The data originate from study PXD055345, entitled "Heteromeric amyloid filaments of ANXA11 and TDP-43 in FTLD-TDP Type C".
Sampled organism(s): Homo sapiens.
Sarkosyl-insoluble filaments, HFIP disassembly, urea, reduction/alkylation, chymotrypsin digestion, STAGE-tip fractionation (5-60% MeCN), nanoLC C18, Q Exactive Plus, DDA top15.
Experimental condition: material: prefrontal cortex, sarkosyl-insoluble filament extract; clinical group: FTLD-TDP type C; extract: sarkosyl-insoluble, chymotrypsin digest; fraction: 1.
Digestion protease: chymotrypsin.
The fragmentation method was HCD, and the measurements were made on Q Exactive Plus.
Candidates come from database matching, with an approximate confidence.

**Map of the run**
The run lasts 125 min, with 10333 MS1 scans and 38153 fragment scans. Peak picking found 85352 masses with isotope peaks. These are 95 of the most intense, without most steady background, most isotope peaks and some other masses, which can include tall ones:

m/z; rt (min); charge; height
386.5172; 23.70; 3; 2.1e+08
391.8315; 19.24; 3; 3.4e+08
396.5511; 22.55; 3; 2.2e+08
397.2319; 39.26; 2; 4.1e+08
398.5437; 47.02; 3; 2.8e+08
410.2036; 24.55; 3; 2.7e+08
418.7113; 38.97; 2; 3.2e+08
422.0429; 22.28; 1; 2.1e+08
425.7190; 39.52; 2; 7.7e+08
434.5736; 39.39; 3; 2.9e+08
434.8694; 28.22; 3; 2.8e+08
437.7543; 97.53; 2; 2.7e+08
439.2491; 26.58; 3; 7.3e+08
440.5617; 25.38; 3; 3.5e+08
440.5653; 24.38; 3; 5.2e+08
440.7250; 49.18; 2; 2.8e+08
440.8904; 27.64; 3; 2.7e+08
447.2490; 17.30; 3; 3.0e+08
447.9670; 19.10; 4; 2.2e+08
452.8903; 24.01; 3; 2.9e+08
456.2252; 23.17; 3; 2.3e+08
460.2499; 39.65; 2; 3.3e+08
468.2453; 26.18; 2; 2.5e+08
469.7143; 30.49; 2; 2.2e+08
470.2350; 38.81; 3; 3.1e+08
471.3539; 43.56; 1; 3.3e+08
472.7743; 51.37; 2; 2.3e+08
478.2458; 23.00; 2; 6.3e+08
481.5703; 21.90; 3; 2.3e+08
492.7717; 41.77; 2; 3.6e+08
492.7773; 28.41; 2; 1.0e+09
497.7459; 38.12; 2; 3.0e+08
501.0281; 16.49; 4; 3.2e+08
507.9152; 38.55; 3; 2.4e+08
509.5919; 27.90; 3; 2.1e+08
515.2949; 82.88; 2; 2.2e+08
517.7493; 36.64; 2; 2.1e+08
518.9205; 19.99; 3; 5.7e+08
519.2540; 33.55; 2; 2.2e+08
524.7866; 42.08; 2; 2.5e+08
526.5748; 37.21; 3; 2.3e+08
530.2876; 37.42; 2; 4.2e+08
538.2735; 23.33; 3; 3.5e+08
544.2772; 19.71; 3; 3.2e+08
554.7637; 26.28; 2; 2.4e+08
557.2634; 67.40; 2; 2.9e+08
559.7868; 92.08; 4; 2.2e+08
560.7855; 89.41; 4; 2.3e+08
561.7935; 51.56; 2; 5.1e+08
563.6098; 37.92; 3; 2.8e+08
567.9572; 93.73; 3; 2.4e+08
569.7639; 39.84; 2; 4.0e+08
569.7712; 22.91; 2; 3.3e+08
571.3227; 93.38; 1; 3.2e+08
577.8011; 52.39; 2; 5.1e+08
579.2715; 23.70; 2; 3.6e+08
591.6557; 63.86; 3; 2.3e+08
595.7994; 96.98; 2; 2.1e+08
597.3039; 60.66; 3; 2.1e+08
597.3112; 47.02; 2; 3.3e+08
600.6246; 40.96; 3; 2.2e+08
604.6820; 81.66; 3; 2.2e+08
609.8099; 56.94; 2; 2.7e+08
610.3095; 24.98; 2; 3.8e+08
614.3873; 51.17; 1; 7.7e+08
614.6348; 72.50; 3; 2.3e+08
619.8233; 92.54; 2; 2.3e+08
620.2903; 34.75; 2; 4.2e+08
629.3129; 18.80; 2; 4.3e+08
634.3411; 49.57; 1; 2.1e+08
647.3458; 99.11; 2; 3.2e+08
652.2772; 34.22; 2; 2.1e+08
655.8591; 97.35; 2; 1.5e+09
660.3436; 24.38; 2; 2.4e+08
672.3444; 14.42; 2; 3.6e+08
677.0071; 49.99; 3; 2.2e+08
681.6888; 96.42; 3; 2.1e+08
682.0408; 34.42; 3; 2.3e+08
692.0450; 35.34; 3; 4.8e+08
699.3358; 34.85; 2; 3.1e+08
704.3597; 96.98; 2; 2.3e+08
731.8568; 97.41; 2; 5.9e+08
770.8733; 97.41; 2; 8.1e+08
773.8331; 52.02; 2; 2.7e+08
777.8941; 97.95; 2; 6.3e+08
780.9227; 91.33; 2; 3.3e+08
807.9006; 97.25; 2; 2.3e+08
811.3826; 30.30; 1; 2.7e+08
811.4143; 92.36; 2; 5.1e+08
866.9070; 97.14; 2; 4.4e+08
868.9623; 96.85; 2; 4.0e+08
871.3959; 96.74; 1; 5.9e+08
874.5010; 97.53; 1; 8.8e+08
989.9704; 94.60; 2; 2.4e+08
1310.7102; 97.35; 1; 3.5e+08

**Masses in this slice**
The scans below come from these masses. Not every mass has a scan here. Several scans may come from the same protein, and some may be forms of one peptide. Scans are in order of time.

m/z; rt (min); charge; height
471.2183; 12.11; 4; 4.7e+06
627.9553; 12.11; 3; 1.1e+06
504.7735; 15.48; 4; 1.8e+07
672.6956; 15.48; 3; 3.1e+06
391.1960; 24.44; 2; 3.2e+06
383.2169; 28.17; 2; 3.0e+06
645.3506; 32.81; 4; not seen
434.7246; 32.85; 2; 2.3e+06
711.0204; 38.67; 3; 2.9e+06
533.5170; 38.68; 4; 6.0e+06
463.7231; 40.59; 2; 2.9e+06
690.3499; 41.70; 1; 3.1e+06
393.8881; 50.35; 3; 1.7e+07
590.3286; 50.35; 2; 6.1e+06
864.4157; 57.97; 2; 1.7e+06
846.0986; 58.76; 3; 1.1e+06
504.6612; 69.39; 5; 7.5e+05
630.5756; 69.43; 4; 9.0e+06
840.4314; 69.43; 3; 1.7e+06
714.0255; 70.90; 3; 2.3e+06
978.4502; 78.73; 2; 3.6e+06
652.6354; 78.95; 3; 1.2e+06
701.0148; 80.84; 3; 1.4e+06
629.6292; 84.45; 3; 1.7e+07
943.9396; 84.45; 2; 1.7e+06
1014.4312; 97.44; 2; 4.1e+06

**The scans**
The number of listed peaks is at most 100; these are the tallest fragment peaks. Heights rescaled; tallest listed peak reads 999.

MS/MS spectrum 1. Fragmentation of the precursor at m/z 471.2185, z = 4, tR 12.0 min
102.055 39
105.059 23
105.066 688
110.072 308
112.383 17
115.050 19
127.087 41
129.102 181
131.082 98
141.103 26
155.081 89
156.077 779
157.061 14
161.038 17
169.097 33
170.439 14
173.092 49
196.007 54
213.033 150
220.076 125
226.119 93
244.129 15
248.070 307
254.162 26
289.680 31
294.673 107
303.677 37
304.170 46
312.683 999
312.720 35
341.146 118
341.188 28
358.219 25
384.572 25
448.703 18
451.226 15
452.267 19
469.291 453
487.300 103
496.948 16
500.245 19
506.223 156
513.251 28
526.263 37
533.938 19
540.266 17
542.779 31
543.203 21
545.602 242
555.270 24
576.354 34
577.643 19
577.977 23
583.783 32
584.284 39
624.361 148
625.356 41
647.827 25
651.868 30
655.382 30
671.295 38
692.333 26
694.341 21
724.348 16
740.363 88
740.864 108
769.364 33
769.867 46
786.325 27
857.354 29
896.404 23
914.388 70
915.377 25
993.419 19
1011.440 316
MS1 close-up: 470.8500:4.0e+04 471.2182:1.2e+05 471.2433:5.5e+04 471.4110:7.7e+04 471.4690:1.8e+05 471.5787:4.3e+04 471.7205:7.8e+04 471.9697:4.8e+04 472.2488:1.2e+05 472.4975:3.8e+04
Peak identities: imm H (110.072), PG-CO internal (127.087), PA-CO internal (141.103), PG internal (155.081), y1 (156.077), PA internal (169.097), a2 (220.076), PGA internal (226.119), DK internal (244.129), b2 (248.070), PR internal (254.162), y5-H2O^2 (303.677), y5-NH3^2 (304.170), y5^2 (312.683), PGAD internal (341.146), PRSK internal (469.291), y15^3 (513.251), PGADKG internal (526.263), y16^3 (545.602), y10^2 (555.270), y11^2 (583.783), y11^2+i (584.284), y5 (624.361), y12^2 (647.827), y14^2 (740.864), y15^2 (769.364), y15^2+i (769.867)
Rank 1: SC(cam)PGADKGPASDDPRSKH
Match probability: 90%
From: Protein kinase C beta type (PRKCB, P05771)

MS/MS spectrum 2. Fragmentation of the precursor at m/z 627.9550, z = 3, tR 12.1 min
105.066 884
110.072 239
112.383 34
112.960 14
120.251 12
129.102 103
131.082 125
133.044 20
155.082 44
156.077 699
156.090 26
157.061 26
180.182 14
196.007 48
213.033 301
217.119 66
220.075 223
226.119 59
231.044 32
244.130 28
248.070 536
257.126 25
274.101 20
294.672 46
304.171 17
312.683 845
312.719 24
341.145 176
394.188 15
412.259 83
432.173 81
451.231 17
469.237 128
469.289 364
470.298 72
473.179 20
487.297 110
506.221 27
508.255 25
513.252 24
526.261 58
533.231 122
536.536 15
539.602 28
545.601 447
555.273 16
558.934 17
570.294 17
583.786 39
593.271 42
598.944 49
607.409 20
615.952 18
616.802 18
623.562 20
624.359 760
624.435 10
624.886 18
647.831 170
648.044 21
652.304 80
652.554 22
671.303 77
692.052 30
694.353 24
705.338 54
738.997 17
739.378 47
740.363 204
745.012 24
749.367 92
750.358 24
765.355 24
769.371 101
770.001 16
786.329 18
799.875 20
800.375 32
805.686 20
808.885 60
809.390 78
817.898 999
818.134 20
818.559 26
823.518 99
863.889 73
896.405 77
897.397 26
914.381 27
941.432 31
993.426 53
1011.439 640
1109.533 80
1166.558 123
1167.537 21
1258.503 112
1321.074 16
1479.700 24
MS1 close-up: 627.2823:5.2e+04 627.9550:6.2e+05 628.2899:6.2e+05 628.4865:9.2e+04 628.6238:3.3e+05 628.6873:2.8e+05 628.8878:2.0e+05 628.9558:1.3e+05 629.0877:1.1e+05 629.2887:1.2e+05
Same neutral mass as scan 1, at another charge and at about the same time. Recurring here: that scan's y5, y5^2, y10^2, y11^2, y12^2, y15^2, y15^3 and y16^3.
Peak identities: imm H (110.072), imm C(cam) (133.044), PG internal (155.082), y1 (156.077), a2 (220.075), PGA internal (226.119), DK internal (244.130), b2 (248.070), ASD internal (274.101), y5-NH3^2 (304.171), y5^2 (312.683), PGAD internal (341.145), PGADK internal (469.237), PRSK internal (469.289), b5 (473.179), b11-NH3^2 (506.221), y15^3 (513.252), PGADKG internal (526.261), y16^3 (545.601), y10^2 (555.273), y11^2 (583.786), y17^3 (598.944), y5 (624.359), y12^2 (647.831), y13^2 (705.338), y6 (739.378), y15^2 (769.371), y16-H2O^2 (808.885), y16-NH3^2 (809.390), y16^2 (817.898), b17^2 (863.889), precursor^2 (941.432), y10 (1109.533), y11 (1166.558), b13 (1258.503)
Rank 1: SC(cam)PGADKGPASDDPRSKH
Match probability: 99%
From: Protein kinase C beta type (PRKCB, P05771)

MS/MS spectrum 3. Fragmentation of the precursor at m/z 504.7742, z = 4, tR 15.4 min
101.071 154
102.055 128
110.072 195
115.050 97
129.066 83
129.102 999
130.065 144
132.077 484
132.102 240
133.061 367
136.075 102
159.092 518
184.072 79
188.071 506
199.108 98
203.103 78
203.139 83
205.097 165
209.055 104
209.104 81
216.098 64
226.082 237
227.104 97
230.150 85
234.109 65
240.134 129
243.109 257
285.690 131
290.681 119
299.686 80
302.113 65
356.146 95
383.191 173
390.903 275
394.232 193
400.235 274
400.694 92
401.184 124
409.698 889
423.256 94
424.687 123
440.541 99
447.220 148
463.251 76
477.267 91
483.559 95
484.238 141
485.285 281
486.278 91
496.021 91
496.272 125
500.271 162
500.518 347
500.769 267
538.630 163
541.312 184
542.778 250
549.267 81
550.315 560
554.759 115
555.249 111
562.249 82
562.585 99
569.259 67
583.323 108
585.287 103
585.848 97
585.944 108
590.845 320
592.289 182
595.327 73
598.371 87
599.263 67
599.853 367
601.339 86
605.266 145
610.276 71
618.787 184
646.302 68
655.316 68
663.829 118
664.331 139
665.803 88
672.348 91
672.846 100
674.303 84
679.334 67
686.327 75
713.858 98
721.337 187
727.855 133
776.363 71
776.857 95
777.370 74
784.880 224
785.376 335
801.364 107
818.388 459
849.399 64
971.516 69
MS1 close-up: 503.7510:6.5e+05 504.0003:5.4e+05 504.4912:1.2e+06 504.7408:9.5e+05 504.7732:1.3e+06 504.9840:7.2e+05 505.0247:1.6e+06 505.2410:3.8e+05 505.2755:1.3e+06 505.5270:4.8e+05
Peak identities: imm Q (101.071), a1 (102.055), y1-H2O (115.050), y1 (133.061), y2-H2O (216.098), y2 (234.109), b5-H2O^2 (290.681), b5^2 (299.686), PEE internal (356.146), b11^3 (400.235), y7-H2O^2 (400.694), y7-NH3^2 (401.184), y7^2 (409.698), y4 (463.251), b9-H2O^2 (477.267), PEEK internal (484.238), b4 (485.285), precursor-H2O^4 (500.271), precursor-NH3^4 (500.518), precursor-NH3^4+i (500.769), b10-H2O^2 (541.312), b10^2 (550.315), PEEKT internal (585.287), b11-H2O^2 (590.845), y5 (592.289), b5 (598.371), b11^2 (599.853), y6 (721.337), y7-NH3 (801.364), y7 (818.388), b9 (971.516)
Rank 1: ERAKISQGTKVPEEKTTN
Match probability: 99%
From: Protein kinase C beta type (PRKCB, P05771)

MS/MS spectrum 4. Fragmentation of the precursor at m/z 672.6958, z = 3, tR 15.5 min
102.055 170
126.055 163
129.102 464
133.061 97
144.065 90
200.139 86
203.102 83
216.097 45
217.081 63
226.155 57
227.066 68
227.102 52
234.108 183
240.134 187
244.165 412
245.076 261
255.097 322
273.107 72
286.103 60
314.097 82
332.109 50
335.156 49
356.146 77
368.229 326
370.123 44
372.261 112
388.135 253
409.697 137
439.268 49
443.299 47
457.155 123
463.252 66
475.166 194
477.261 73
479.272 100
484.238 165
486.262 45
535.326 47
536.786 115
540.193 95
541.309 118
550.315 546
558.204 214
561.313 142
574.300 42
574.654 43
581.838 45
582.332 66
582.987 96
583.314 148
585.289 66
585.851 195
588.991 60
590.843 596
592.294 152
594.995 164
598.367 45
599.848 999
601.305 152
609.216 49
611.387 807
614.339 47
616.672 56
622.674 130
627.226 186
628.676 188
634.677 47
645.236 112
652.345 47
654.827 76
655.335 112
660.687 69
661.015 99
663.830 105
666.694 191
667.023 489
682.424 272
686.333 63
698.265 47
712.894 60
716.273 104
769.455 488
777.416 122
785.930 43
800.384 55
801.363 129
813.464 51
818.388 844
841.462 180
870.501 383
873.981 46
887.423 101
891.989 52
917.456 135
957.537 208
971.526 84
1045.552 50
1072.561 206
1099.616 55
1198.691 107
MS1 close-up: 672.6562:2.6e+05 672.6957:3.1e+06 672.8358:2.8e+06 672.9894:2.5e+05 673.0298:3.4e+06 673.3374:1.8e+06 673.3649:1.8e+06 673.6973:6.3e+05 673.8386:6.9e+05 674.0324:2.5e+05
The same neutral mass as scan 3, at another charge and at about the same time. Shared peaks include that scan's b10^2, b11^2, y1, y2, y4, y5, y7 and y7^2.
Peak identities: a1 (102.055), y1 (133.061), y2-H2O (216.097), y2-NH3 (217.081), y2 (234.108), y3 (335.156), PEE internal (356.146), y7^2 (409.697), y4 (463.252), b9-H2O^2 (477.261), PEEK internal (484.238), b9^2 (486.262), b10-H2O^2 (541.309), b10^2 (550.315), PEEKT internal (585.289), b11-H2O^2 (590.843), y5 (592.294), b5 (598.367), b11^2 (599.848), precursor-H2O^3 (666.694), precursor-NH3^3 (667.023), PEEKTT internal (686.333), b13^2 (712.894), b14^2 (777.416), y7-H2O (800.384), y7-NH3 (801.363), b7 (813.464), y7 (818.388), b15^2 (841.462), b16^2 (891.989), y8 (917.456), b9 (971.526), y9 (1045.552), b10 (1099.616), b11 (1198.691)
Rank 1: ERAKISQGTKVPEEKTTN
Match probability: 99%
From: Protein kinase C beta type (PRKCB, P05771)

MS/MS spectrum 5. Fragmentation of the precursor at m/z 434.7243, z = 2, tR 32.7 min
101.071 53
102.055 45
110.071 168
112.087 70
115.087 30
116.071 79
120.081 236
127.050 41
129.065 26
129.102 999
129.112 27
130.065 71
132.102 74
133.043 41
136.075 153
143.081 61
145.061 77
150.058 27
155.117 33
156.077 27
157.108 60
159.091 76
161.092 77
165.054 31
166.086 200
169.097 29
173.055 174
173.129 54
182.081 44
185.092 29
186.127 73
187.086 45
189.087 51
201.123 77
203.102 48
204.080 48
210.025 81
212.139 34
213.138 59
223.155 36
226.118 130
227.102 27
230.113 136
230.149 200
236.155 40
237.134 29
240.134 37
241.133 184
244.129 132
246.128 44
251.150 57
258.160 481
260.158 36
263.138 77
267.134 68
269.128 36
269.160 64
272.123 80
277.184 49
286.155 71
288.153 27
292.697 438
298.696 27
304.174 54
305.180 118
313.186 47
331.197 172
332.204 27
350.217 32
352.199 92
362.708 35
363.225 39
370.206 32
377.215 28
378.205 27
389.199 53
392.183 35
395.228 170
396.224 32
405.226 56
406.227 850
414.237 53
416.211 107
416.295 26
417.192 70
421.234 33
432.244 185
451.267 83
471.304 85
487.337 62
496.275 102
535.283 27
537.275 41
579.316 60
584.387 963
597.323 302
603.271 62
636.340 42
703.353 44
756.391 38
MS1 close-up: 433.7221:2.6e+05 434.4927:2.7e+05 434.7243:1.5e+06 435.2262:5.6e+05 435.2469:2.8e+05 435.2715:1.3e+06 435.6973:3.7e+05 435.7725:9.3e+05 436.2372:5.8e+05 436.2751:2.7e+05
Peak identities: imm F (120.081), a2 (145.061), y1 (166.086), b2 (173.055), a3 (244.129), y2 (267.134), b3 (272.123), y3-H2O (377.215), y3-NH3 (378.205), y3 (395.228), y4 (496.275), y5-H2O (579.316), y5 (597.323)
Rank 1: DGVTTKTF
Match probability: 99%
From: Protein kinase C beta type (PRKCB, P05771)

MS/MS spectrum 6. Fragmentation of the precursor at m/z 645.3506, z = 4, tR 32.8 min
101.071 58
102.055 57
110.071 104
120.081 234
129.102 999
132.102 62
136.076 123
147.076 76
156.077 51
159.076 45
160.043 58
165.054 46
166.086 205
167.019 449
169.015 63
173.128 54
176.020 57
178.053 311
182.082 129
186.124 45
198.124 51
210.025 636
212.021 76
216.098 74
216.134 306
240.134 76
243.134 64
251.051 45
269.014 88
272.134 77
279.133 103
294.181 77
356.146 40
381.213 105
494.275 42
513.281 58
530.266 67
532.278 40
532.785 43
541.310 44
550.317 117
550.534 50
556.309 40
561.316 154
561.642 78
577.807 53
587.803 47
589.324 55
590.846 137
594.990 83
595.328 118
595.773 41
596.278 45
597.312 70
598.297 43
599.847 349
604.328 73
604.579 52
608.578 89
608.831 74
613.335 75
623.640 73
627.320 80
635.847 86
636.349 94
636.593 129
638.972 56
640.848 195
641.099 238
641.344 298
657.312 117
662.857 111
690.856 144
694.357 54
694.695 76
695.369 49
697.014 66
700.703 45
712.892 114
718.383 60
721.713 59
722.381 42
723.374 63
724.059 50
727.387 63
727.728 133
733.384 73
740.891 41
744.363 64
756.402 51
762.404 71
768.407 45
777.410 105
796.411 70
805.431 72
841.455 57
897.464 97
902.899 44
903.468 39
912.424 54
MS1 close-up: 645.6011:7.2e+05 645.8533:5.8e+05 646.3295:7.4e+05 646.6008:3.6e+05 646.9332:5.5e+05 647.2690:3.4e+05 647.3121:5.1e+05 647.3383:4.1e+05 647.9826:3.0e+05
Compared with scan 3, this peptide measures about 562.31 Da heavier. Recurring here: scan 3's b10^2 and b11^2. Shifted by that mass, divided by the ion's charge: that scan's y1 to 695.369 (y6 here), y2 to 796.411 (y7 here), y7^2 to 690.856 (y12^2 here).
Peak identities: imm Q (101.071), a1 (102.055), imm F (120.081), y1 (166.086), y2 (294.181), PEE internal (356.146), y3 (381.213), y9^2 (513.281), b10-H2O^2 (541.310), b10^2 (550.317), b15^3 (561.316), y10^2 (577.807), y16^3 (589.324), b11-H2O^2 (590.846), b16^3 (594.990), b16^3+i (595.328), b11^2 (599.847), precursor-H2O^4 (640.848), precursor-NH3^4 (641.099), y12^2 (690.856), y6 (695.369), b13^2 (712.892), b20^3 (733.384), b21^3 (762.404), b14-H2O^2 (768.407), b14^2 (777.410), y7 (796.411), b15^2 (841.455), y8 (897.464)
Rank 1: ERAKISQGTKVPEEKTTNTVSKF
Match probability: 99%
From: Protein kinase C beta type (PRKCB, P05771)

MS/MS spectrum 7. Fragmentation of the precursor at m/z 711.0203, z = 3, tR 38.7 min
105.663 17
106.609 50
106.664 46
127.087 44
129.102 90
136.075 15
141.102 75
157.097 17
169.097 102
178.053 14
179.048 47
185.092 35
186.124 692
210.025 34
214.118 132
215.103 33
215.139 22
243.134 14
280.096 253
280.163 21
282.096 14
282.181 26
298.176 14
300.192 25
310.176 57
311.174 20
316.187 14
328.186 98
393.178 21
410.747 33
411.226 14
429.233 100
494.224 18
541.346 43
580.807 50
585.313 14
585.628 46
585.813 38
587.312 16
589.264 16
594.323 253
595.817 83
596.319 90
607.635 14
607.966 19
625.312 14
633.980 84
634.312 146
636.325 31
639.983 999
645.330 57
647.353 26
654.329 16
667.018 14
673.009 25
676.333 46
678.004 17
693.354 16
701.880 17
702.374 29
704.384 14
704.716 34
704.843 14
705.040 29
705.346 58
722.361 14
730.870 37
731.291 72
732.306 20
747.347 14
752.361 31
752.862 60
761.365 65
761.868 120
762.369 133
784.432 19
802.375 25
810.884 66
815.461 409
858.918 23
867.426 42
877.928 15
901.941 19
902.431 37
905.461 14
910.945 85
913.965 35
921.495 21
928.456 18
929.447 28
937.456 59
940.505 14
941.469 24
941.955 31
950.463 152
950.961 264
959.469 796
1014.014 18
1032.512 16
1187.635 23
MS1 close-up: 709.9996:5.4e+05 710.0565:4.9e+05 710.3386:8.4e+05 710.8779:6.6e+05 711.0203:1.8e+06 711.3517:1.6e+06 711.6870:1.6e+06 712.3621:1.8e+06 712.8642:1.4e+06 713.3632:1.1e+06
Peak identities: imm Y (136.075), a2 (186.124), b2 (214.118), PSL-H2O internal (280.163), PSL internal (298.176), b3 (311.174), y6^2 (410.747), y9-H2O^2 (585.313), y9-NH3^2 (585.813), y9^2 (594.323), y15^3 (607.635), y15^3+i (607.966), y16^3 (639.983), y17^3 (673.009), y11-H2O^2 (693.354), precursor-NH3^3 (705.346), y12-NH3^2 (722.361), y12^2 (730.870), y13-NH3^2 (802.375), y13^2 (810.884), y14-NH3^2 (858.918), y14^2 (867.426), y15-H2O^2 (901.941), y15-NH3^2 (902.431), y15^2 (910.945), y16-H2O^2 (950.463), y16-NH3^2 (950.961), y16^2 (959.469), y9 (1187.635)
Rank 1: NVPSLC(cam)GTDHTERRGRIY
Match probability: 90%
From: Protein kinase C beta type (PRKCB, P05771)

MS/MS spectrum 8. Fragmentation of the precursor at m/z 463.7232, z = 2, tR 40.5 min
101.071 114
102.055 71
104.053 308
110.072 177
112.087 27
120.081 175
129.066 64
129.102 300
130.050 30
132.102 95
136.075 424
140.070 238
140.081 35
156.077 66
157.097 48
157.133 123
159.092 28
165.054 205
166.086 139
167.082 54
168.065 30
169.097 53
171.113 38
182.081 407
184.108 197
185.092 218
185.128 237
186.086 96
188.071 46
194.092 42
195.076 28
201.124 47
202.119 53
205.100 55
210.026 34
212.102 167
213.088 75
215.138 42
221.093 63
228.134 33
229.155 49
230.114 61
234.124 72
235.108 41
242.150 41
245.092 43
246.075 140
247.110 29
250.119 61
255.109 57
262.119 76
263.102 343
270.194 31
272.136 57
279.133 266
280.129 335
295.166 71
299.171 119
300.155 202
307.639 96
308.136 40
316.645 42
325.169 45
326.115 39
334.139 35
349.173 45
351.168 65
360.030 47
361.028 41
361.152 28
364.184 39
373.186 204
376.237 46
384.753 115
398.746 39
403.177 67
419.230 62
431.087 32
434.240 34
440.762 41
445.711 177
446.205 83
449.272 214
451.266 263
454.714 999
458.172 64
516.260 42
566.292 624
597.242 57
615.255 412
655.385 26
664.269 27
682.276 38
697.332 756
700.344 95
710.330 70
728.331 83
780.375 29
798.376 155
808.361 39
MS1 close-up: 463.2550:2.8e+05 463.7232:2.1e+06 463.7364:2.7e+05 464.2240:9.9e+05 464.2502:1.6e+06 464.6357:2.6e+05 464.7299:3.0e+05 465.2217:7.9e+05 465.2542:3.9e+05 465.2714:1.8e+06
Peak identities: a1 (101.071), imm M (104.053), imm R-NH3 (112.087), imm Y (136.075), y1 (182.081), a2 (202.119), b2-H2O (212.102), b2-NH3 (213.088), b2 (230.114), RL internal (270.194), DR internal (272.136), y2 (295.166), b5-H2O^2 (307.639), b5-NH3^2 (308.136), b5^2 (316.645), y5^2 (349.173), b3 (361.152), b6-H2O^2 (364.184), b6^2 (373.186), MDR internal (403.177), y3-NH3 (434.240), y3 (451.266), precursor-H2O^2 (454.714), b4-H2O (458.172), MDRL internal (516.260), y4 (566.292), b5-NH3 (615.255), y5 (697.332), b6-NH3 (728.331), y6-H2O (780.375), y6 (798.376)
Rank 1: QTMDRLY
Match probability: 99%
From: Protein kinase C beta type (PRKCB, P05771)

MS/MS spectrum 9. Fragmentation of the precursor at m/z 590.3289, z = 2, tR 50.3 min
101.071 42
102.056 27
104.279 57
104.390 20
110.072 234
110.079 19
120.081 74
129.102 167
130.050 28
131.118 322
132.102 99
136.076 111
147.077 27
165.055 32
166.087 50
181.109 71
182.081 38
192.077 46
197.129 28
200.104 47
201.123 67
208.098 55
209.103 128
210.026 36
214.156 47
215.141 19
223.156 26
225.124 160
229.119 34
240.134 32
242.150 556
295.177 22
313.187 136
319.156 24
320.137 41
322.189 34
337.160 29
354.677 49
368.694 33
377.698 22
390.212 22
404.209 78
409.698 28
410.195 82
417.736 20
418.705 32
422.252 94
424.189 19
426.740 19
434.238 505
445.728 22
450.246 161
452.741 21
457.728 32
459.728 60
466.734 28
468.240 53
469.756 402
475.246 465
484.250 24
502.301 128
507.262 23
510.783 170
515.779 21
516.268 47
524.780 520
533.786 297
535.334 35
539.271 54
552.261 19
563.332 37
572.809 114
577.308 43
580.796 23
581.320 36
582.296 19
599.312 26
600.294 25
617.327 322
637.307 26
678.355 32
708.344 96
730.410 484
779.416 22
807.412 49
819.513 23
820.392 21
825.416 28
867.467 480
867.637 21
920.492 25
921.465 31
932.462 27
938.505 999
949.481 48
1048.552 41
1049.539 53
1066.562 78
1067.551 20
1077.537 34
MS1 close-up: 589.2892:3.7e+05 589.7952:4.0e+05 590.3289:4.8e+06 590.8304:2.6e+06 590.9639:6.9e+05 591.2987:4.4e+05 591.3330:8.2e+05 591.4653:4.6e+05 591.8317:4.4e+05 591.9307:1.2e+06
Peak identities: imm Q (101.071), imm H (110.072), y1 (132.102), AH-CO internal (181.109), QA internal (200.104), ID-CO internal (201.123), AH internal (209.103), a2 (214.156), b2-NH3 (225.124), ID internal (229.119), b2 (242.150), b3-H2O (295.177), b3 (313.187), AHI internal (322.189), QAH internal (337.160), b7^2 (417.736), a4 (422.252), y7^2 (434.238), b4 (450.246), b8-NH3^2 (466.734), y8^2 (469.756), b8^2 (475.246), y4 (502.301), b9-H2O^2 (515.779), b9-NH3^2 (516.268), b9^2 (524.780), y9^2 (533.786), a5 (535.334), b5 (563.332), precursor-H2O^2 (581.320), y5-H2O (599.312), y5-NH3 (600.294), y5 (617.327), b6 (678.355), y6 (730.410), y7 (867.467), y8-H2O (920.492), b8-NH3 (932.462), y8 (938.505), b8 (949.481), b9 (1048.552), y9-NH3 (1049.539), y9 (1066.562)
Rank 1: IQAHIDRDVL
Match probability: 99%
From: Protein kinase C beta type (PRKCB, P05771)

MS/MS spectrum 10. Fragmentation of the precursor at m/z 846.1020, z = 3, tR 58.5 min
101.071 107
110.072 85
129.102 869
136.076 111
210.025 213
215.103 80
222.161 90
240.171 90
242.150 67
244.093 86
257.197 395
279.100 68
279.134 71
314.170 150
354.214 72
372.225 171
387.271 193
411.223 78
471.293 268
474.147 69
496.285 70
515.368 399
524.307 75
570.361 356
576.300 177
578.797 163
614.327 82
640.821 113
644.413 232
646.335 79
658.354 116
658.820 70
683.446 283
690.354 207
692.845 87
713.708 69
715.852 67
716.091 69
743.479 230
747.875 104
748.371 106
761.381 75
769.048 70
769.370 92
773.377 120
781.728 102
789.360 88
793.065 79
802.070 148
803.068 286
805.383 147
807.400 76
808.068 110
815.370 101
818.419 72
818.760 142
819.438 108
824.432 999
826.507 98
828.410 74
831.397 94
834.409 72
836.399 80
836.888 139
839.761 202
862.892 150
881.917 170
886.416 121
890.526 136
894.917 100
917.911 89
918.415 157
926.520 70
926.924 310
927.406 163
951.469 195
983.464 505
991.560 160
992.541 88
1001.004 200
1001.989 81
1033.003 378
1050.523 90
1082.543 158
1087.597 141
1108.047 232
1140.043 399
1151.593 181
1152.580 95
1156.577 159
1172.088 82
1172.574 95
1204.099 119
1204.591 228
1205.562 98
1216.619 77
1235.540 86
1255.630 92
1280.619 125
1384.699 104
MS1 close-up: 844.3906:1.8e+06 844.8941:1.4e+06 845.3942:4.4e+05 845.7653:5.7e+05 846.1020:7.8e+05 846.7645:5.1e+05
Peak identities: imm Q (101.071), b2^2 (129.102), DV internal (215.103), b2-NH3 (240.171), IQ internal (242.150), QD internal (244.093), b2 (257.197), DVV internal (314.170), b3-H2O (354.214), b3 (372.225), y3 (387.271), b4 (471.293), QDDD internal (474.147), y8^2 (496.285), y4 (515.368), b5 (570.361), y9^2 (576.300), b10^2 (578.797), y10^2 (640.821), y5 (644.413), y11-CH4SO^2 (658.354), b6 (683.446), y11^2 (690.354), b12^2 (692.845), y6 (743.479), y12^2 (747.875), y12^2+i (748.371), y20^3 (803.068), y13^2 (805.383), precursor-CH4SO^3 (824.432), precursor-H2O^3 (839.761), y14^2 (862.892), y15-H2O^2 (917.911), y15-NH3^2 (918.415), b8 (926.520), y15^2 (926.924), y16-CH4SO^2 (951.469), y16^2 (983.464), y8 (991.560), y17-CH4SO^2 (1001.004), y17^2 (1033.003), y18^2 (1082.543), y9-CH4SO (1087.597), y19-CH4SO^2 (1108.047), y19^2 (1140.043), y9 (1151.593), b10 (1156.577), y20^2 (1204.099), y20^2+i (1204.591), b12 (1384.699)
Rank 1: KKDVVIQDDDVEC(cam)TM(ox)VEKRVL isolated at M+1
Match probability: 99%
From: Protein kinase C beta type (PRKCB, P05771) (or a close relative)

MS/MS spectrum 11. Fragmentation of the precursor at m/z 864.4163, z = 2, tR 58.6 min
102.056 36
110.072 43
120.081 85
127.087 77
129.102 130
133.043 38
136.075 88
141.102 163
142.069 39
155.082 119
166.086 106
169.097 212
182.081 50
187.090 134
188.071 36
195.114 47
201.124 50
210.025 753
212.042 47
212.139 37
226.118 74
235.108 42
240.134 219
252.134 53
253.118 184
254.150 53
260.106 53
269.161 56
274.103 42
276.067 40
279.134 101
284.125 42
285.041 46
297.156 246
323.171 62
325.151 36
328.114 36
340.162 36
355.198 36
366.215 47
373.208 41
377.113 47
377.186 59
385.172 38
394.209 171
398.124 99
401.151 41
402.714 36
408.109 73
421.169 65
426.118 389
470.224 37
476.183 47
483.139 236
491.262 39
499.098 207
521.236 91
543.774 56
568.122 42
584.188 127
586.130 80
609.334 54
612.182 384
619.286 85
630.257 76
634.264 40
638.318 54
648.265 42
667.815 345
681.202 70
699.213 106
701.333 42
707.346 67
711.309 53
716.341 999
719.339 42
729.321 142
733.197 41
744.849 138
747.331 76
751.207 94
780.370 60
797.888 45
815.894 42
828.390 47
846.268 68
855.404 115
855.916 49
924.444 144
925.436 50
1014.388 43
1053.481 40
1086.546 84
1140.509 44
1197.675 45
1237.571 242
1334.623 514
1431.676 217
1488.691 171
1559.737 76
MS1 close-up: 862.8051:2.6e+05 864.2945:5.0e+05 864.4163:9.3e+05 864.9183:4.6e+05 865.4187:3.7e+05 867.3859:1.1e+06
Peak identities: imm E (102.056), imm F (120.081), GP-CO internal (127.087), a2 (141.102), GP internal (155.082), y1 (166.086), b2 (169.097), PP internal (195.114), TV internal (201.124), a3 (212.139), AGP internal (226.118), b3 (240.134), GPP internal (252.134), a4 (269.161), SEG internal (274.103), b4 (297.156), AGPP internal (323.171), a5 (366.215), b5 (394.209), b6 (491.262), y5 (609.334), y11^2 (619.286), y12^2 (667.815), y13^2 (716.341), y14^2 (744.849), y15^2 (780.370), y16^2 (815.894), precursor-H2O^2 (855.404), y8 (924.444), y9 (1053.481), y10 (1140.509), y11 (1237.571), y12 (1334.623), y13 (1431.676), y14 (1488.691), y15 (1559.737)
Rank 1: PAAGPPPSEGEESTVRF
Match probability: 99%
From: Protein kinase C beta type (PRKCB, P05771)

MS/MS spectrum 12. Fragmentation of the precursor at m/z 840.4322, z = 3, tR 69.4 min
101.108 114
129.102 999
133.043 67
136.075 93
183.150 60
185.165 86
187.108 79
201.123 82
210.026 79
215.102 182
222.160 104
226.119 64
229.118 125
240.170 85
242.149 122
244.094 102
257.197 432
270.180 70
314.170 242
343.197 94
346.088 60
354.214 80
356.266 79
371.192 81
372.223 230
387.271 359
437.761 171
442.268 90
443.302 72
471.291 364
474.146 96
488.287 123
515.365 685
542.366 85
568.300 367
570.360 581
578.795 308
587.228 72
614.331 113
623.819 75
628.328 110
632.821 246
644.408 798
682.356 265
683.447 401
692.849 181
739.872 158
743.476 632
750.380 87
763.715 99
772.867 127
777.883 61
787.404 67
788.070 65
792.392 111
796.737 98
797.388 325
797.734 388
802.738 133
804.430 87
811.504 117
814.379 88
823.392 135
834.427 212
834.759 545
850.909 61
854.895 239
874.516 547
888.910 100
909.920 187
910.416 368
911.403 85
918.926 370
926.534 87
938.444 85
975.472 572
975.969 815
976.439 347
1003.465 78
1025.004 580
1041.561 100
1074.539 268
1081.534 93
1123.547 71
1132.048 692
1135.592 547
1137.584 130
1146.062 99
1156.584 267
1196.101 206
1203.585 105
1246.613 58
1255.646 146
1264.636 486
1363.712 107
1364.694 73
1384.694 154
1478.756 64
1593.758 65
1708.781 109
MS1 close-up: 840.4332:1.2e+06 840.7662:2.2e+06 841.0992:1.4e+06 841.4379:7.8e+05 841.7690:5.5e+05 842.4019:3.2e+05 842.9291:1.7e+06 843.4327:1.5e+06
Peak identities: a1 (101.108), b2^2 (129.102), imm C(cam) (133.043), DV-CO internal (187.108), VE-CO internal (201.123), DV internal (215.102), VE internal (229.118), b2-NH3 (240.170), IQ internal (242.149), QD internal (244.094), b2 (257.197), DVV internal (314.170), KDV internal (343.197), DDD internal (346.088), b3-H2O (354.214), b3 (372.223), y3 (387.271), y7^2 (437.761), KDVV internal (442.268), b4 (471.291), QDDD internal (474.146), y8^2 (488.287), y4 (515.365), a5 (542.366), y9^2 (568.300), b5 (570.360), b10^2 (578.795), y10-H2O^2 (623.819), b11^2 (628.328), y10^2 (632.821), y5 (644.408), y11^2 (682.356), b6 (683.447), b12^2 (692.849), y12^2 (739.872), y6 (743.476), b13^2 (772.867), y13^2 (797.388), y20^3 (797.734), b7 (811.504), b14-H2O^2 (814.379), b14^2 (823.392), precursor-H2O^3 (834.427), precursor-NH3^3 (834.759), y14^2 (854.895), y7 (874.516), b15^2 (888.910), y15-H2O^2 (909.920), y15-NH3^2 (910.416), y15^2 (918.926), b8 (926.534), b16^2 (938.444), y16^2 (975.472), y16^2+i (975.969), y17^2 (1025.004), b9 (1041.561), y18^2 (1074.539), y19-NH3^2 (1123.547), y19^2 (1132.048), y9 (1135.592), b10 (1156.584), y20^2 (1196.101), y10-H2O (1246.613), b11 (1255.646), y10 (1264.636), y11 (1363.712), b12 (1384.694), y13 (1593.758), y14 (1708.781)
Rank 1: KKDVVIQDDDVEC(cam)TMVEKRVL
Match probability: 99%
From: Protein kinase C beta type (PRKCB, P05771) (or a close relative)

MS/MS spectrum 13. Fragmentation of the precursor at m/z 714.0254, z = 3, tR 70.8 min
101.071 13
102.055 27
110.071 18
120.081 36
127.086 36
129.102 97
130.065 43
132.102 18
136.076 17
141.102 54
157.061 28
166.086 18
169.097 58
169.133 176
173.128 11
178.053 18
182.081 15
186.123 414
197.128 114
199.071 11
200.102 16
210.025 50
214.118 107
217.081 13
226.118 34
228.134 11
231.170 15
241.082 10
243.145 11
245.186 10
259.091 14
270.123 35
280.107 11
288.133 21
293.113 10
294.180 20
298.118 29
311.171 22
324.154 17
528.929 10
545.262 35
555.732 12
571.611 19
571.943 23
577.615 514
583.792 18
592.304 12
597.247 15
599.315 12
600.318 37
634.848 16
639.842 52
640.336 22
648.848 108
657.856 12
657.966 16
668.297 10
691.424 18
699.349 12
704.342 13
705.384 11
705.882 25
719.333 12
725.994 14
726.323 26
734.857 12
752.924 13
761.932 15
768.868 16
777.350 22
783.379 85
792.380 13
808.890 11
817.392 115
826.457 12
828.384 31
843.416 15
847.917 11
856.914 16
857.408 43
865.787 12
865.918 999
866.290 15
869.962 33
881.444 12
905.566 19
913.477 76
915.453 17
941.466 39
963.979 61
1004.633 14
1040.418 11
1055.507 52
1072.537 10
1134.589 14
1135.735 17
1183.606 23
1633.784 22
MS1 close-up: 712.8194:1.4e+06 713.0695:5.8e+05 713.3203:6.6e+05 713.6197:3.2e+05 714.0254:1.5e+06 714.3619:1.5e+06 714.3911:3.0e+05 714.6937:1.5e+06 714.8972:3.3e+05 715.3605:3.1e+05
Peak identities: imm Q (101.071), imm E (102.055), imm F (120.081), y1 (166.086), VP-CO internal (169.133), a2 (186.123), VP internal (197.128), SE-H2O internal (199.071), b2 (214.118), SE internal (217.081), EE-H2O internal (241.082), EE internal (259.091), y2 (294.180), b3 (311.171), PPE internal (324.154), PPEGSE internal (597.247), y5 (691.424), y12^2 (704.342), y13^2 (768.868), y14^2 (817.392), y15-H2O^2 (856.914), y15-NH3^2 (857.408), y15^2 (865.918), y16^2 (915.453), y17^2 (963.979), y9 (1134.589), y14 (1633.784)
Rank 1: NVPVPPEGSEANEELRQKF
Match probability: 99%
From: Protein kinase C beta type (PRKCB, P05771)

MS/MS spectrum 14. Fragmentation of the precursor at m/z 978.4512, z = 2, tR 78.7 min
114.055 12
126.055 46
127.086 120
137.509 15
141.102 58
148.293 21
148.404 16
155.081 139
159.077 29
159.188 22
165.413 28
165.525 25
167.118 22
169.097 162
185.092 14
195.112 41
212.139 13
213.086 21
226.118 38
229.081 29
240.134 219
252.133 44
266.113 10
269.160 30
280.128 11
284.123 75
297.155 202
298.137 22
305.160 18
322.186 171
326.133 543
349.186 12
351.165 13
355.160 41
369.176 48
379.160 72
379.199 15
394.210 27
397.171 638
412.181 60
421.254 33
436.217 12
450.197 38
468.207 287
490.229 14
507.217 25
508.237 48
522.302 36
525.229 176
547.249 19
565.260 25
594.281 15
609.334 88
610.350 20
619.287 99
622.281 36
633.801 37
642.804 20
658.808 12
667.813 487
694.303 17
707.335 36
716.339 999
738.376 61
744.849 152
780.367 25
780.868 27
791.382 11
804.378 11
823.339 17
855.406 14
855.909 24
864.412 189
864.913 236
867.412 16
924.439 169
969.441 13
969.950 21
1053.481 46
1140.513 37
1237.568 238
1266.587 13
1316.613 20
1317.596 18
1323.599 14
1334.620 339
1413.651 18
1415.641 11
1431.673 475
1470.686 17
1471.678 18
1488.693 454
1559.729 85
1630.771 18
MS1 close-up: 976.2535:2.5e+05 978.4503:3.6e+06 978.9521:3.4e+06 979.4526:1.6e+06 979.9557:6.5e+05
Relative to scan 11, this peptide measures about 228.07 Da heavier. Shared peaks include scan 11's y12, y12^2, y13, y13^2, y14, y14^2, y15 and y15^2. Moved by the same mass: scan 11's b2 to 397.171 (b4 here), b3 to 468.207 (b5 here), b4 to 525.229 (b6 here), b5 to 622.281 (b7 here).
Peak identities: b1 (114.055), GP-CO internal (127.086), PA-CO internal (141.102), GP internal (155.081), PP-CO internal (167.118), PA internal (169.097), PS internal (185.092), PP internal (195.112), DP internal (213.086), AGP internal (226.118), b2 (229.081), PAA internal (240.134), GPP internal (252.133), DPA internal (284.123), PAAG internal (297.155), a3 (298.137), y2-NH3 (305.160), y2 (322.186), b3 (326.133), GPPP internal (349.186), DPAA internal (355.160), a4 (369.176), b4-H2O (379.160), PPPS internal (379.199), PAAGP internal (394.210), b4 (397.171), y3 (421.254), b5-H2O (450.197), b5 (468.207), b6-H2O (507.217), PPPSE internal (508.237), y4 (522.302), b6 (525.229), PPPSEG internal (565.260), y5 (609.334), y11^2 (619.287), b7 (622.281), y12-H2O^2 (658.808), y12^2 (667.813), y13-H2O^2 (707.335), y13^2 (716.339), y6 (738.376), y14^2 (744.849), y15^2 (780.367), y15^2+i (780.868), y17-H2O^2 (855.406), y17-H2O^2+i (855.909), y17^2 (864.412), y17^2+i (864.913), y7 (867.412), y8 (924.439), precursor-H2O^2 (969.441), precursor-H2O^2+i (969.950), y9 (1053.481), y10 (1140.513), y11 (1237.568), y12-H2O (1316.613), y12-NH3 (1317.596), y12 (1334.620), y13-H2O (1413.651), y13 (1431.673), y14-H2O (1470.686), y14-NH3 (1471.678), y14 (1488.693), y15 (1559.729), y16 (1630.771)
Rank 1: (ac)-ADPAAGPPPSEGEESTVRF
Match probability: 99%
From: Protein kinase C beta type (PRKCB, P05771)

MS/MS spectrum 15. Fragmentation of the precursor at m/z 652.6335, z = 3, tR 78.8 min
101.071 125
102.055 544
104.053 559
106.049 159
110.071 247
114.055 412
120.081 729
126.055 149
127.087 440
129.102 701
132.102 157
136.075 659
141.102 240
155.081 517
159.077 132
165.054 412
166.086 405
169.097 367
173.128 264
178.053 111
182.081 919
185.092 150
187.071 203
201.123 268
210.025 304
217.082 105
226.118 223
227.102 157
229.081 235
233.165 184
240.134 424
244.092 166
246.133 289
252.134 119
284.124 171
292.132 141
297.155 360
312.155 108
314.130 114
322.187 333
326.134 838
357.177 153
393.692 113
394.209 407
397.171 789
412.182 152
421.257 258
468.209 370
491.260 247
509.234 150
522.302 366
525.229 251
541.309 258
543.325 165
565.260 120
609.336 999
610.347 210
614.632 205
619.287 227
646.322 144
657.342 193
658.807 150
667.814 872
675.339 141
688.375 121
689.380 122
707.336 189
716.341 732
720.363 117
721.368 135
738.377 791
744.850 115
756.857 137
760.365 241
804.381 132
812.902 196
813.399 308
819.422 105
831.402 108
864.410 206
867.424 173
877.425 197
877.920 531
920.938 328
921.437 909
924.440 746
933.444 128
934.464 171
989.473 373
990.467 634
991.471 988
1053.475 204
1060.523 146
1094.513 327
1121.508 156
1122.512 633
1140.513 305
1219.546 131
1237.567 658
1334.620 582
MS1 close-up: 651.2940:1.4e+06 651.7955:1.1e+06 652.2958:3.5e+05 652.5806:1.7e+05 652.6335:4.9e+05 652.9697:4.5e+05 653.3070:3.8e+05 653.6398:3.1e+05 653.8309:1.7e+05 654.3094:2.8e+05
The same neutral mass as scan 14, at another charge and at about the same time. Recurring here: that scan's y10, y11, y11^2, y12, y12^2, y13^2, y14^2 and y17^2.
Peak identities: imm E (102.055), b1 (114.055), imm F (120.081), y1 (166.086), AGP internal (226.118), b2 (229.081), PAA internal (240.134), GPP internal (252.134), DPA internal (284.124), PAAG internal (297.155), y2 (322.187), b3 (326.134), PAAGP internal (394.209), b4 (397.171), y3 (421.257), b5 (468.209), PAAGPP internal (491.260), y4 (522.302), b6 (525.229), PPPSEG internal (565.260), y5 (609.336), y11^2 (619.287), y12-H2O^2 (658.807), y12^2 (667.814), y13-H2O^2 (707.336), y13^2 (716.341), y6-H2O (720.363), y6 (738.377), y14^2 (744.850), y17^2 (864.410), y7 (867.424), y8 (924.440), y9 (1053.475), y10-H2O (1122.512), y10 (1140.513), y11-H2O (1219.546), y11 (1237.567), y12 (1334.620)
Rank 1: (ac)-ADPAAGPPPSEGEESTVRF
Match probability: 90%
From: Protein kinase C beta type (PRKCB, P05771)

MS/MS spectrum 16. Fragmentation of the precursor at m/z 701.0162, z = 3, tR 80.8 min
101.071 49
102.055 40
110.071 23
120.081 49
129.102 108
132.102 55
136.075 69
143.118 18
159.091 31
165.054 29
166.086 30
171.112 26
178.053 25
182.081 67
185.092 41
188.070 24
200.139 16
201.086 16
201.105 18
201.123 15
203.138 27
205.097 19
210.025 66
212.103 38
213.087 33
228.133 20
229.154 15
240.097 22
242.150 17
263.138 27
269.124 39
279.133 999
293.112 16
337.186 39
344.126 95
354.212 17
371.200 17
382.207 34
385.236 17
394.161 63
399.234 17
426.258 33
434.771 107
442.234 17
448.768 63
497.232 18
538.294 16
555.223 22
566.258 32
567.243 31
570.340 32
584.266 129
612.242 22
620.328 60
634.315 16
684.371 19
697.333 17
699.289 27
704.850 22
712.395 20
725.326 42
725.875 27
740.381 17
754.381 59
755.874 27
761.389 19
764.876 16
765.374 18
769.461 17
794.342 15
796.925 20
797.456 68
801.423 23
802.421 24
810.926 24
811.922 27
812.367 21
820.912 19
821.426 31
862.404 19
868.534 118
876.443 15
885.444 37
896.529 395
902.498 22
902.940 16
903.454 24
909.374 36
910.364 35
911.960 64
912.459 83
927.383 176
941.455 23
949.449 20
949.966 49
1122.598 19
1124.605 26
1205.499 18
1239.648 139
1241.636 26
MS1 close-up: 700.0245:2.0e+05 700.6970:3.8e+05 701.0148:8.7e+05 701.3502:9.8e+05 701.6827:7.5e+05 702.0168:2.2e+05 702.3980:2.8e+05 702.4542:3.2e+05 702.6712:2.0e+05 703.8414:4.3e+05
Peak identities: b2-NH3^2 (120.081), imm Y (136.075), GL-CO internal (143.118), GL internal (171.112), y1 (182.081), DP-CO internal (185.092), AK internal (200.139), LS internal (201.123), PN internal (212.103), DP internal (213.087), NL internal (228.133), PNG internal (269.124), y2 (279.133), PMD internal (344.126), b3 (371.200), PNGL internal (382.207), y3 (394.161), b7^2 (399.234), b4 (442.234), b8^2 (448.768), PMDPN internal (555.223), b5 (570.340), PNGLSD internal (584.266), PMDPNG internal (612.242), b11^2 (620.328), b6 (684.371), b13^2 (725.875), b14^2 (754.381), a7 (769.461), b7 (797.456), b15-NH3^2 (802.421), b15^2 (810.926), y8 (862.404), a8 (868.534), b8 (896.529), b17-H2O^2 (902.940), b17-NH3^2 (903.454), b17^2 (911.960), b17^2+i (912.459), b10 (1124.605), y11 (1205.499), b11 (1239.648)
Rank 1: VRDAKNLVPMDPNGLSDPY
Match probability: 99%
From: Protein kinase C beta type (PRKCB, P05771)

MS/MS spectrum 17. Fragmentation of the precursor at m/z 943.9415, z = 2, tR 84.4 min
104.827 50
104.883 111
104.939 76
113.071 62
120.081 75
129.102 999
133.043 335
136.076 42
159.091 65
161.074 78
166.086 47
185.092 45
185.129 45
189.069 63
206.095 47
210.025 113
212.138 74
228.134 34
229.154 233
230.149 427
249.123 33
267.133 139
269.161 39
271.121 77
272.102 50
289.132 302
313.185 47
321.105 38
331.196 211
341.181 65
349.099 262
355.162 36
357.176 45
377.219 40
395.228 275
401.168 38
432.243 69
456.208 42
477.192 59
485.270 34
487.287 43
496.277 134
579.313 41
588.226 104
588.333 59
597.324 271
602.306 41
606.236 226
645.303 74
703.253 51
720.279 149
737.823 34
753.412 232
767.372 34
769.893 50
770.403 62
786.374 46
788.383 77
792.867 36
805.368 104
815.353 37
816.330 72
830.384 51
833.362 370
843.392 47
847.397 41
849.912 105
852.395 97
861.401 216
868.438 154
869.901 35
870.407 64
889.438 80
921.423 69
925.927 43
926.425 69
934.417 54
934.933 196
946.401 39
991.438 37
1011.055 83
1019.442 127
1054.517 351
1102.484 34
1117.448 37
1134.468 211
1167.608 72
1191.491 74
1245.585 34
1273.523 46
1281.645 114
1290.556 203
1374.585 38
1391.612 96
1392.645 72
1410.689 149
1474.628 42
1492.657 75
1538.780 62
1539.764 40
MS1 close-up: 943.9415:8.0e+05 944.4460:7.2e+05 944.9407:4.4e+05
Compared with scan 5, the neutral mass is about 1018.43 Da heavier. Shared peaks include that scan's y1, y2, y3, y4 and y5. Shifted by that mass: scan 5's b2 to 1191.491 (b10 here), b3 to 1290.556 (b11 here).
Peak identities: imm F (120.081), imm C(cam) (133.043), imm W (159.091), a2 (161.074), y1 (166.086), b2 (189.069), TK-H2O internal (212.138), NI internal (228.134), TK internal (230.149), y2-H2O (249.123), y2 (267.133), C(cam)K internal (289.132), TTK-H2O internal (313.185), a3 (321.105), TTK internal (331.196), b3 (349.099), ENI internal (357.176), y3-H2O (377.219), y3 (395.228), TTKT internal (432.243), b4 (477.192), KENI internal (485.270), y4 (496.277), y5-H2O (579.313), b5-H2O (588.226), y5 (597.324), b5 (606.236), b6-NH3 (703.253), b6 (720.279), b13-H2O^2 (737.823), y7 (753.412), y13^2 (769.893), a7 (805.368), b7-H2O (815.353), b7-NH3 (816.330), b7 (833.362), y14^2 (849.912), b15-H2O^2 (852.395), b15^2 (861.401), y8 (868.438), precursor-H2O^2 (934.933), b8 (1019.442), y9 (1054.517), b9-NH3 (1117.448), b9 (1134.468), y10 (1167.608), b10 (1191.491), b11-NH3 (1273.523), y11 (1281.645), b11 (1290.556), b12-NH3 (1374.585), b12 (1391.612), y12 (1410.689), b13 (1492.657), y13 (1538.780)
Rank 1: GMC(cam)KENIWDGVTTKTF
Match probability: 99%
From: Protein kinase C beta type (PRKCB, P05771)

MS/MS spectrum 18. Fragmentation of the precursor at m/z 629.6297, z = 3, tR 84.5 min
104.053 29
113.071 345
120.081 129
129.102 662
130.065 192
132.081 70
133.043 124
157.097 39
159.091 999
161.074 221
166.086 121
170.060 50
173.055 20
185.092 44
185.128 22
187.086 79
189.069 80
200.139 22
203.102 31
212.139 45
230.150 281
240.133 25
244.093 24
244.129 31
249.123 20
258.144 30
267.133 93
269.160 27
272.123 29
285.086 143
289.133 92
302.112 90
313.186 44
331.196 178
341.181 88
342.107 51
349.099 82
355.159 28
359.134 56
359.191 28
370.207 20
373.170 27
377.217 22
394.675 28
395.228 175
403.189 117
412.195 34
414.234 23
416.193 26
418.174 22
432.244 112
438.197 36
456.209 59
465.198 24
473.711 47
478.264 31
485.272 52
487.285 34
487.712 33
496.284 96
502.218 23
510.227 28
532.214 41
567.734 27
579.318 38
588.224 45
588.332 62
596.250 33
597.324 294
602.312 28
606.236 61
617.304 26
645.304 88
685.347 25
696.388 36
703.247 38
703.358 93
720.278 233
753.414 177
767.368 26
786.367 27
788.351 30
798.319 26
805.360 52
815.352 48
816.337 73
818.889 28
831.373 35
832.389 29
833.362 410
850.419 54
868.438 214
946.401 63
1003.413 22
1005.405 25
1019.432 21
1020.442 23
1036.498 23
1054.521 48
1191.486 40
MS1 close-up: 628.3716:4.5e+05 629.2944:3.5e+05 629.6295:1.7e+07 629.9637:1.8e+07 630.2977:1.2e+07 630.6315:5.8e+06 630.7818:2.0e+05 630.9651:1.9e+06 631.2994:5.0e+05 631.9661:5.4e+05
The same neutral mass as scan 17, in a different charge state and at about the same time. The peaks in common include that scan's b10, y1, y2, y3, y5, y7, y8 and y9.
Peak identities: imm M (104.053), imm F (120.081), GV-CO internal (129.102), imm C(cam) (133.043), GV internal (157.097), imm W (159.091), a2 (161.074), y1 (166.086), DG internal (173.055), TT-H2O internal (185.092), b2 (189.069), TT internal (203.102), TK-H2O internal (212.139), TK internal (230.150), KE-H2O internal (240.133), EN internal (244.093), y2-H2O (249.123), KE internal (258.144), y2 (267.133), DGV internal (272.123), C(cam)K internal (289.133), WD internal (302.112), TTK-H2O internal (313.186), TTK internal (331.196), b3 (349.099), WDG internal (359.134), GVTT internal (359.191), DGVT internal (373.170), y3-H2O (377.217), y3 (395.228), C(cam)KE internal (418.174), TTKT internal (432.244), y4-H2O (478.264), KENI internal (485.272), b8^2 (510.227), C(cam)KEN internal (532.214), b9^2 (567.734), y5-H2O (579.318), b5-H2O (588.224), b10^2 (596.250), y5 (597.324), b5 (606.236), y6 (696.388), b6-NH3 (703.247), b6 (720.278), y7 (753.414), b7-H2O (815.352), b7-NH3 (816.337), b7 (833.362), y8-H2O (850.419), y8 (868.438), b8 (1019.432), b8+i (1020.442), y9-H2O (1036.498), y9 (1054.521), b10 (1191.486)
Rank 1: GMC(cam)KENIWDGVTTKTF
Match probability: 99%
From: Protein kinase C beta type (PRKCB, P05771)

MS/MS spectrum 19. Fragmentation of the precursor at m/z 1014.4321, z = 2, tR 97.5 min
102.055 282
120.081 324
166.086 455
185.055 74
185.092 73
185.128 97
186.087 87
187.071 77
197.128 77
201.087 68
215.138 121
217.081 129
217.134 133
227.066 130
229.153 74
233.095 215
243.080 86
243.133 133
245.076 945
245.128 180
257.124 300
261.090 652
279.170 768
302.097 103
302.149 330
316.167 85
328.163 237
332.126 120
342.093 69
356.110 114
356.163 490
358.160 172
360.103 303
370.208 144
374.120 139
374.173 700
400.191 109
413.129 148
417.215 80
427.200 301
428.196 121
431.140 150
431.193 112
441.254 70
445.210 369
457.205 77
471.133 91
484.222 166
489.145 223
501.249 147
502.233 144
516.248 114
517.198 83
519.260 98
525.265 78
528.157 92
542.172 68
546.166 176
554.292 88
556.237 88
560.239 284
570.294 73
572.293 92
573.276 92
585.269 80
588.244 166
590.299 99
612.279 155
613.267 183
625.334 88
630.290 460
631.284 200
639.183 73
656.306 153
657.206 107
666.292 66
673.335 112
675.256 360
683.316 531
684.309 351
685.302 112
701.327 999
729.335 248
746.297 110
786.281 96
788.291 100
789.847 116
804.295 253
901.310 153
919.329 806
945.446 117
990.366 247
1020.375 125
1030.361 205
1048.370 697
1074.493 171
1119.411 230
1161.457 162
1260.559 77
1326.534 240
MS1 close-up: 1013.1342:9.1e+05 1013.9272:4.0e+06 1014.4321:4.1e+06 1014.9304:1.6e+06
Peak identities: a1 (102.055), imm F (120.081), y1 (166.086), a2 (233.095), b2-H2O (243.080), AGQ internal (257.124), b2 (261.090), y2 (279.170), GED internal (302.097), MLA internal (316.167), AGQA internal (328.163), DED-H2O internal (342.093), EDE-H2O internal (356.110), b3-H2O (356.163), DEL internal (358.160), DED internal (360.103), LAGQ internal (370.208), EDE internal (374.120), b3 (374.173), a4 (417.215), b4-H2O (427.200), EGED internal (431.140), PFEG internal (431.193), b4 (445.210), b5-H2O (484.222), EDED internal (489.145), b5 (502.233), b6-H2O (612.279), b6-NH3 (613.267), b6 (630.290), a7 (673.335), PFEGED internal (675.256), b7-H2O (683.316), b7 (701.327), b9 (945.446), b10 (1074.493), b12 (1260.559), y11 (1326.534)
Rank 1: EMLAGQAPFEGEDEDELF isolated at M+1
Match probability: 99%
From: Protein kinase C beta type (PRKCB, P05771)

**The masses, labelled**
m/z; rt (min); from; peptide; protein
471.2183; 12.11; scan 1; SC(cam)PGADKGPASDDPRSKH; PRKCB
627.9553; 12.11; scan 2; SC(cam)PGADKGPASDDPRSKH; PRKCB
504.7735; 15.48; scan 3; ERAKISQGTKVPEEKTTN; PRKCB
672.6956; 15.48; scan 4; ERAKISQGTKVPEEKTTN; PRKCB
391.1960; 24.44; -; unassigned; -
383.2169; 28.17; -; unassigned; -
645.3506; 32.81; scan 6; ERAKISQGTKVPEEKTTNTVSKF; PRKCB
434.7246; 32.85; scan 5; DGVTTKTF; PRKCB
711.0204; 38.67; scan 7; NVPSLC(cam)GTDHTERRGRIY; PRKCB
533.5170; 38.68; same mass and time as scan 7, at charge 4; NVPSLC(cam)GTDHTERRGRIY; PRKCB
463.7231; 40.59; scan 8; QTMDRLY; PRKCB
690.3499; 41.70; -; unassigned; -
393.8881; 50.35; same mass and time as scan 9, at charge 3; IQAHIDRDVL; PRKCB
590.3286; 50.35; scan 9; IQAHIDRDVL; PRKCB
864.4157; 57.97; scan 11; PAAGPPPSEGEESTVRF; PRKCB
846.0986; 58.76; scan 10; KKDVVIQDDDVEC(cam)TM(ox)VEKRVL isolated at M+1; PRKCB (or a close relative)
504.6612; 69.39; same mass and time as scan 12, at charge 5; KKDVVIQDDDVEC(cam)TMVEKRVL; PRKCB (or a close relative)
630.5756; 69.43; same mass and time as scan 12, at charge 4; KKDVVIQDDDVEC(cam)TMVEKRVL; PRKCB (or a close relative)
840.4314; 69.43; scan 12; KKDVVIQDDDVEC(cam)TMVEKRVL; PRKCB (or a close relative)
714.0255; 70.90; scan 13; NVPVPPEGSEANEELRQKF; PRKCB
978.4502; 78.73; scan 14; (ac)-ADPAAGPPPSEGEESTVRF; PRKCB
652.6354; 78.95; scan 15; (ac)-ADPAAGPPPSEGEESTVRF; PRKCB
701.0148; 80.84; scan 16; VRDAKNLVPMDPNGLSDPY; PRKCB
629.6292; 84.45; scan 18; GMC(cam)KENIWDGVTTKTF; PRKCB
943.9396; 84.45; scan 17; GMC(cam)KENIWDGVTTKTF; PRKCB
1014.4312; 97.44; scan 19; EMLAGQAPFEGEDEDELF isolated at M+1; PRKCB

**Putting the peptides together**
- Scans 1, 2, 3, 4, 5, 6, 7, 8, 9, 10, 11, 12, 13, 14, 15, 16, 17, 18 and 19: 14 peptides of Protein kinase C beta type (PRKCB, P05771). These scans cover residues 2-20, 85-102, 146-173, 177-195, 287-328, 374-394, 411-417, 486-501 and 533-550 of its 671 residues. 1 of the peptides could also come from a close relative.